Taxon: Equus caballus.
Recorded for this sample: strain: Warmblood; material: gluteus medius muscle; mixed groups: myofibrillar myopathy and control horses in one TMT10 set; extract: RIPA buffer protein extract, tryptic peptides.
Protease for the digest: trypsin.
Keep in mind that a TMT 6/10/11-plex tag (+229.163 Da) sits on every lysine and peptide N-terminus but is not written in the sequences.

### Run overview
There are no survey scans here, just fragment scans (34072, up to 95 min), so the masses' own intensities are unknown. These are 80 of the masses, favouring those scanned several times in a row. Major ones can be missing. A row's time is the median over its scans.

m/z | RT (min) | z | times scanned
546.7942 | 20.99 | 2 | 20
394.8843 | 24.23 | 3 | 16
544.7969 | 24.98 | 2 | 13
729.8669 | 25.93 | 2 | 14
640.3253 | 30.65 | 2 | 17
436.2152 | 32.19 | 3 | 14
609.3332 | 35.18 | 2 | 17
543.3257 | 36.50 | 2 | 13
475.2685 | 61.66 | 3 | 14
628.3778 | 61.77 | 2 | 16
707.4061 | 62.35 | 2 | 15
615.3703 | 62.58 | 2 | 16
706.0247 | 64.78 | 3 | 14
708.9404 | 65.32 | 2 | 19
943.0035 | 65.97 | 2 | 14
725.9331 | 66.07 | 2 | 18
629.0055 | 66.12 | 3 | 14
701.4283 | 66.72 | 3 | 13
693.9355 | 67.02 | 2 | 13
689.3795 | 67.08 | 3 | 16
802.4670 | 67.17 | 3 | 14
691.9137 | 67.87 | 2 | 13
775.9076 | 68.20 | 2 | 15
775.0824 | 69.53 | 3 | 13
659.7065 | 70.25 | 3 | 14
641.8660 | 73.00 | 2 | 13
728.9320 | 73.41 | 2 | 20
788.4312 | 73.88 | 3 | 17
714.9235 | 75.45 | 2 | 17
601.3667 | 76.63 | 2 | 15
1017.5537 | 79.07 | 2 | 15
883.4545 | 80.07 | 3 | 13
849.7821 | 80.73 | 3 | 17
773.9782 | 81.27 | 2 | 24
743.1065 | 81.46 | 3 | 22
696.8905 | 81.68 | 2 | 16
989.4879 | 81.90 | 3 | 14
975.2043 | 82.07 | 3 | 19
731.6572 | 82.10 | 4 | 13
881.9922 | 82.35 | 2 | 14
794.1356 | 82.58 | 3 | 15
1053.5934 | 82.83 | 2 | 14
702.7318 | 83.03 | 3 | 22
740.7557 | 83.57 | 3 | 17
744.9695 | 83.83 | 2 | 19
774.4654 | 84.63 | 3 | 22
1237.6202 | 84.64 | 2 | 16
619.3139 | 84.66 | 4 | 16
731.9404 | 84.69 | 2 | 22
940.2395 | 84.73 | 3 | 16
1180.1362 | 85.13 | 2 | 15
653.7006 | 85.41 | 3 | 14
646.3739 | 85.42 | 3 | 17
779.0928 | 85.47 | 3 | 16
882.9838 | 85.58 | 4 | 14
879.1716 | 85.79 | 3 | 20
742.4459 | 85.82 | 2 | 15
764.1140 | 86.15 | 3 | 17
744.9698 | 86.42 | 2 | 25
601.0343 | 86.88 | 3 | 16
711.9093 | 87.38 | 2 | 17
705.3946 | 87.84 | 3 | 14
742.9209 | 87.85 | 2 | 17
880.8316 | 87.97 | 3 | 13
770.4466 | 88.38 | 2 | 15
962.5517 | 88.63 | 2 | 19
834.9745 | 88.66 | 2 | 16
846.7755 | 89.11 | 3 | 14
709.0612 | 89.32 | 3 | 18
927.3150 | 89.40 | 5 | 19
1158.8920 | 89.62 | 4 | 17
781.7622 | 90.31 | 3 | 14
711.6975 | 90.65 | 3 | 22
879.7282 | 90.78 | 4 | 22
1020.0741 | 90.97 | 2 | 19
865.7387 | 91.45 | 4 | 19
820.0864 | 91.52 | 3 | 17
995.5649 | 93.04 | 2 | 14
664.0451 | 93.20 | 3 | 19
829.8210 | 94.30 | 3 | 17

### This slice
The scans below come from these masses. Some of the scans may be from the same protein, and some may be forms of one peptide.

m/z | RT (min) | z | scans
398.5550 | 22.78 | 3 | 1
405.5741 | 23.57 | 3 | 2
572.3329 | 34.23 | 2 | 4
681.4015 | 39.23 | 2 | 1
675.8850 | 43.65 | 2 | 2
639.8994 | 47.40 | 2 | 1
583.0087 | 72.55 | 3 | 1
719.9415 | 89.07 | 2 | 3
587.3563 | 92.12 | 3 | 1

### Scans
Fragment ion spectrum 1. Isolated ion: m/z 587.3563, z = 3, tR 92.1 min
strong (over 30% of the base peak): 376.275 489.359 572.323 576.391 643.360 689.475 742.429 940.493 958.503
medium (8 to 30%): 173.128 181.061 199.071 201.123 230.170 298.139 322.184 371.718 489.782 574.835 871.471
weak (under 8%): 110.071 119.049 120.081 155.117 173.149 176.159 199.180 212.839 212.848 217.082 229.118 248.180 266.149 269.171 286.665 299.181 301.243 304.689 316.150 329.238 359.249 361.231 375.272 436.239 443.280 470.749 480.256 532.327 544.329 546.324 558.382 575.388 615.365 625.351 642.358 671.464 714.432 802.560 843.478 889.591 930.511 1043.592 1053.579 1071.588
Assignment: VNEAVESLLSLK
Assignment confidence: 99%
Assigned peaks: 173.128 = int(SL-CO), 199.071 = int(ES-H2O), 201.123 = int(SL), 217.082 = int(ES), 229.118 = int(VE), 230.170 = cleaved tag, 298.139 = int(VES-H2O), 301.243 = a1, 316.150 = int(VES), 329.238 = b1, 359.249 = y1-NH3, 376.275 = y1, 443.280 = b2, 489.359 = y2, 544.329 = a3, 558.382 = y3-H2O, 572.323 = b3, 576.391 = y3, 615.365 = a4, 625.351 = b4-H2O, 643.360 = b4, 671.464 = y4-H2O, 689.475 = y4, 714.432 = a5, 742.429 = b5, 802.560 = y5, 843.478 = a6, 871.471 = b6, 889.591 = y6, 930.511 = a7, 940.493 = b7-H2O, 958.503 = b7, 1043.592 = a8, 1053.579 = b8-H2O, 1071.588 = b8

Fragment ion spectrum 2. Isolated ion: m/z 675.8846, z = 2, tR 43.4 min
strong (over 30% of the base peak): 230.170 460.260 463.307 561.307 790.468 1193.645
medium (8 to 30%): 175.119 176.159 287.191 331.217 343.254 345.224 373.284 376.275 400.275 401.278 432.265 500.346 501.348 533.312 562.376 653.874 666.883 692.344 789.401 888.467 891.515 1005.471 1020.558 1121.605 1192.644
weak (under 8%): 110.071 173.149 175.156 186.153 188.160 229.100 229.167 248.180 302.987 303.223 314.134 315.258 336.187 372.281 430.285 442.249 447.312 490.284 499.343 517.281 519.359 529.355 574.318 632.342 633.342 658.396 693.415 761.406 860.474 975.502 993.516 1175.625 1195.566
Assignment: TETPMVSK
Assignment confidence: 99%
Assigned peaks: 229.100 = int(PM), 230.170 = cleaved tag, 303.223 = a1, 331.217 = b1, 376.275 = y1, 432.265 = a2, 442.249 = b2-H2O, 460.260 = b2, 463.307 = y2, 533.312 = a3, 561.307 = b3, 562.376 = y3, 666.883 = precursor-H2O(2+), 693.415 = y4, 761.406 = a5, 789.401 = b5, 790.468 = y5, 860.474 = a6, 888.467 = b6, 891.515 = y6, 975.502 = b7, 1020.558 = y7

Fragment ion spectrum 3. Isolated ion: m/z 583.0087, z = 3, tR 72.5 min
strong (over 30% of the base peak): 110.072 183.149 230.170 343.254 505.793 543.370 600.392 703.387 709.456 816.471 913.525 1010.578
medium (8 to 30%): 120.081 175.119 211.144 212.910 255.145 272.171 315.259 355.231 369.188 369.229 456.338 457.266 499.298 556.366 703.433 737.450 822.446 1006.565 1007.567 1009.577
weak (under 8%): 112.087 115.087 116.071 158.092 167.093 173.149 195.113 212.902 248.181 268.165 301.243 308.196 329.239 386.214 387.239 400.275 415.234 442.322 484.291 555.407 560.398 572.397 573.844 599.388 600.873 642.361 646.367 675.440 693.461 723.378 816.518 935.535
Assignment: ILSGHPPLGFLNPR
Assignment confidence: 99%
Assigned peaks: 110.072 = imm H, 112.087 = imm R-NH3, 120.081 = imm F, 158.092 = y1-NH3, 175.119 = y1, 183.149 = int(PL-CO), 195.113 = int(PP), 211.144 = int(PL), 230.170 = cleaved tag, 255.145 = y2-NH3, 268.165 = int(PLG), 272.171 = y2, 308.196 = int(PPL), 315.259 = a1, 343.254 = b1, 369.188 = y3-NH3, 369.229 = b5(2+), 386.214 = y3, 415.234 = int(PLGF), 456.338 = b2, 457.266 = y8(2+), 499.298 = y4, 505.793 = y9(2+), 543.370 = b3, 572.397 = a4, 600.392 = b4, 642.361 = int(PLGFLN), 646.367 = y5, 703.387 = y6, 709.456 = a5, 737.450 = b5, 816.471 = y7, 913.525 = y8, 1010.578 = y9

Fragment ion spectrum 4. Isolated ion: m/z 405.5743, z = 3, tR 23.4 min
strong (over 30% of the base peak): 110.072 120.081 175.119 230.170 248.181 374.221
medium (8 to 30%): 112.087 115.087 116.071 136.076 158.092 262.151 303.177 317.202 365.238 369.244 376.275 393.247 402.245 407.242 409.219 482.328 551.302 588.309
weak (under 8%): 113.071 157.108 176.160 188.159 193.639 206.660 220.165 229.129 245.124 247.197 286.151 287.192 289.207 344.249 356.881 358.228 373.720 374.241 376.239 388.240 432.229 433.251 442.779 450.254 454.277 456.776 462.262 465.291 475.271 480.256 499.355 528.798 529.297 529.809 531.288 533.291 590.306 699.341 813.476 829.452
Assignment: RLQGEVQR
Assignment confidence: 99%
Assigned peaks: 112.087 = imm R-NH3, 157.108 = y1-H2O, 158.092 = y1-NH3, 175.119 = y1, 193.639 = b1(2+), 230.170 = cleaved tag, 286.151 = y2-NH3, 303.177 = y2, 402.245 = y3, 407.242 = b5(2+), 456.776 = b6(2+), 482.328 = b2-NH3, 499.355 = b2, 531.288 = y4, 588.309 = y5, 699.341 = y6-NH3, 813.476 = b5, 829.452 = y7

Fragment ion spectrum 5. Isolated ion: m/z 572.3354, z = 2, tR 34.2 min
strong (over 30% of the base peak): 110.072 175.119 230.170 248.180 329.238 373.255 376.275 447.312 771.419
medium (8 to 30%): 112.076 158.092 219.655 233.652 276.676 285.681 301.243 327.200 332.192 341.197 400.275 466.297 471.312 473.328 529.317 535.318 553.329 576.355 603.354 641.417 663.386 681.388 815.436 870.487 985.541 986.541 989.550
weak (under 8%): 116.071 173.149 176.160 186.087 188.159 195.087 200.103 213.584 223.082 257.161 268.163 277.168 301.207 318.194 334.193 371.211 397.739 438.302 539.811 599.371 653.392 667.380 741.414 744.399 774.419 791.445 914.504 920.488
Assignment: VAAQGDVVR
Assignment confidence: 99%
Assigned peaks: 158.092 = y1-NH3, 175.119 = y1, 230.170 = cleaved tag, 257.161 = y2-NH3, 301.243 = a1, 329.238 = b1, 373.255 = y3, 400.275 = b2, 471.312 = b3, 599.371 = b4, 744.399 = y7, 771.419 = b6, 815.436 = y8, 870.487 = b7

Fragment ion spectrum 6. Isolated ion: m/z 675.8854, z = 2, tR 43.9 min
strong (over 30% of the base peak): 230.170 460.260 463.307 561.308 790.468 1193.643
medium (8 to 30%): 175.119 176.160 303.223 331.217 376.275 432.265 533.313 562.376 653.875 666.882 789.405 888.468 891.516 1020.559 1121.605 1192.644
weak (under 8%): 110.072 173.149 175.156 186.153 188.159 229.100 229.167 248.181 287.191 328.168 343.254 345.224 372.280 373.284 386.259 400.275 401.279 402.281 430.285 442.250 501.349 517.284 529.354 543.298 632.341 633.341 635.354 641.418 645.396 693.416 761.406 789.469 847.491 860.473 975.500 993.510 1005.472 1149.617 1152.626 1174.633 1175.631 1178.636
Same precursor as scan 2 and at about the same time. Shared peaks include that scan's b7, y1, y2, y3, y4, y5, y6 and y7.
Assignment: TETPMVSK
Assignment confidence: 99%
Assigned peaks: 229.100 = int(PM), 230.170 = cleaved tag, 303.223 = a1, 328.168 = int(PMV), 331.217 = b1, 376.275 = y1, 432.265 = a2, 442.250 = b2-H2O, 460.260 = b2, 463.307 = y2, 533.313 = a3, 543.298 = b3-H2O, 561.308 = b3, 562.376 = y3, 666.882 = precursor-H2O(2+), 693.416 = y4, 761.406 = a5, 789.405 = b5, 790.468 = y5, 860.473 = a6, 888.468 = b6, 891.516 = y6, 975.500 = b7, 1020.559 = y7

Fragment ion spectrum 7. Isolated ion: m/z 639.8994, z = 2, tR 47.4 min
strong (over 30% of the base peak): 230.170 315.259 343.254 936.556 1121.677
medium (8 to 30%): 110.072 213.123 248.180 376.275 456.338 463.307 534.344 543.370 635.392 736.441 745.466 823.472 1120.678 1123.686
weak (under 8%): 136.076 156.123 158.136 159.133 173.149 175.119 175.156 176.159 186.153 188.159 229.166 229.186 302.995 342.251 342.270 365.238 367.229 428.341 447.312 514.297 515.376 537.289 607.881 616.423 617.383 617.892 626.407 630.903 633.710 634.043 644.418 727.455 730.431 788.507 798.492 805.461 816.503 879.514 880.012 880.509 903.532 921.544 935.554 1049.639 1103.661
Assignment: IISTTASK
Assignment confidence: 99%
Assigned peaks: 230.170 = cleaved tag, 315.259 = a1, 343.254 = b1, 376.275 = y1, 428.341 = a2, 456.338 = b2, 463.307 = y2, 515.376 = a3, 534.344 = y3, 543.370 = b3, 616.423 = a4, 617.383 = y4-H2O, 626.407 = b4-H2O, 630.903 = precursor-H2O(2+), 635.392 = y4, 644.418 = b4, 727.455 = b5-H2O, 736.441 = y5, 745.466 = b5, 788.507 = a6, 798.492 = b6-H2O, 805.461 = y6-H2O, 816.503 = b6, 823.472 = y6, 903.532 = b7, 936.556 = y7

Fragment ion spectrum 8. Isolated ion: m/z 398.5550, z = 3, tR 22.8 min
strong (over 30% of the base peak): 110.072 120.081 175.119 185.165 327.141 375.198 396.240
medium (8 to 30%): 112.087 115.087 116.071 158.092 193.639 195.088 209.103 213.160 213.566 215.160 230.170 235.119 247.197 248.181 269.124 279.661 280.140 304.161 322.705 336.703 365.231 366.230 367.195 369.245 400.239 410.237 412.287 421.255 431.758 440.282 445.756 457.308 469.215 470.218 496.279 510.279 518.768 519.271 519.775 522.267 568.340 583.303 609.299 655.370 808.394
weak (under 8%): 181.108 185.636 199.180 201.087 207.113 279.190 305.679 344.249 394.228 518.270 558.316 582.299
Assignment: RAQSFAER
Assignment confidence: 99%
Assigned peaks: 112.087 = imm R-NH3, 120.081 = imm F, 158.092 = y1-NH3, 175.119 = y1, 193.639 = b1(2+), 230.170 = cleaved tag, 304.161 = y2, 336.703 = b4(2+), 375.198 = y3, 410.237 = b5(2+), 440.282 = b2-NH3, 445.756 = b6(2+), 457.308 = b2, 510.279 = b7(2+), 522.267 = y4, 568.340 = b3-NH3, 609.299 = y5, 655.370 = b4-NH3, 808.394 = y7

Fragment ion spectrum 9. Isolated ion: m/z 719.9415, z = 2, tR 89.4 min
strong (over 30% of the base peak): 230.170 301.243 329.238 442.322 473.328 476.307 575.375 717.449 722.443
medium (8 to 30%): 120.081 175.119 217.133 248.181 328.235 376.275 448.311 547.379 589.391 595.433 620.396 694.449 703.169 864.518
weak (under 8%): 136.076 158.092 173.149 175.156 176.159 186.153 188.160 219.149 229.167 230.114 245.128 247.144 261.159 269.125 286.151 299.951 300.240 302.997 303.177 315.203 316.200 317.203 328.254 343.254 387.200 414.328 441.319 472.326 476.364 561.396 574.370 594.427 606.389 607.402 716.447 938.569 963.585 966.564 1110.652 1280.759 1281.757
Assignment: VFVFPFPK
Assignment confidence: 99%
Assigned peaks: 120.081 = imm F, 217.133 = int(FP-CO), 219.149 = int(FV-CO), 230.170 = cleaved tag, 245.128 = int(FP), 247.144 = int(FV), 301.243 = a1, 329.238 = b1, 376.275 = y1, 448.311 = a2, 473.328 = y2, 476.307 = b2, 547.379 = a3, 575.375 = b3, 620.396 = y3, 694.449 = a4, 717.449 = y4, 722.443 = b4, 864.518 = y5, 938.569 = a6, 963.585 = y6, 966.564 = b6, 1110.652 = y7

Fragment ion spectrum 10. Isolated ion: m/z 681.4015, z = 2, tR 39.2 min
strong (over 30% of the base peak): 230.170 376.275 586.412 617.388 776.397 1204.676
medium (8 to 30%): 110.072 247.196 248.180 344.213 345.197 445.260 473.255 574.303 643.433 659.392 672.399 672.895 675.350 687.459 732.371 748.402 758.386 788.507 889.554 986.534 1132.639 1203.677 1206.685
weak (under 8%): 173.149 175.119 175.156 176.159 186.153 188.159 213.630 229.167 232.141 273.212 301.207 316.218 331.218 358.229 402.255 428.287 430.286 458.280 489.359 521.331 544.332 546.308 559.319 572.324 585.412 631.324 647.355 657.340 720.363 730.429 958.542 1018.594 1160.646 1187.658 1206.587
Assignment: NETTTPLK
Assignment confidence: 99%
Assigned peaks: 230.170 = cleaved tag, 316.218 = a1, 344.213 = b1, 376.275 = y1, 445.260 = a2, 473.255 = b2, 489.359 = y2, 546.308 = a3, 574.303 = b3, 586.412 = y3, 647.355 = a4, 657.340 = b4-H2O, 672.399 = precursor-H2O(2+), 672.895 = precursor-NH3(2+), 675.350 = b4, 687.459 = y4, 748.402 = a5, 758.386 = b5-H2O, 776.397 = b5, 788.507 = y5, 889.554 = y6, 958.542 = a7, 986.534 = b7, 1018.594 = y7

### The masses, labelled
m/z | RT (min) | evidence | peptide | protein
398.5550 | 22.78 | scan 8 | RAQSFAER | PRPSAP2
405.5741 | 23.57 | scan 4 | RLQGEVQR | VAPB
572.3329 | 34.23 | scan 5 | VAAQGDVVR | EPRS1
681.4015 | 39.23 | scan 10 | NETTTPLK | EPRS1
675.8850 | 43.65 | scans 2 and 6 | TETPMVSK | VAPB
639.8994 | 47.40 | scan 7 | IISTTASK | VAPB
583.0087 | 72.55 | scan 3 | ILSGHPPLGFLNPR | TPP1
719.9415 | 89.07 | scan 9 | VFVFPFPK | FETUB
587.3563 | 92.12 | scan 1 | VNEAVESLLSLK | EPRS1

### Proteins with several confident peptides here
- Scans 1, 5 and 10: 3 peptides of Bifunctional glutamate/proline--tRNA ligase (EPRS1, A0A3Q2LSB2). These scans cover residues 733-740, 764-772 and 857-868 of its 1519 residues.
- Scans 2, 4, 6 and 7: 3 peptides of VAMP associated protein B and C (VAPB, F7BJR6). These scans cover residues 181-196 and 216-223 of its 284 residues.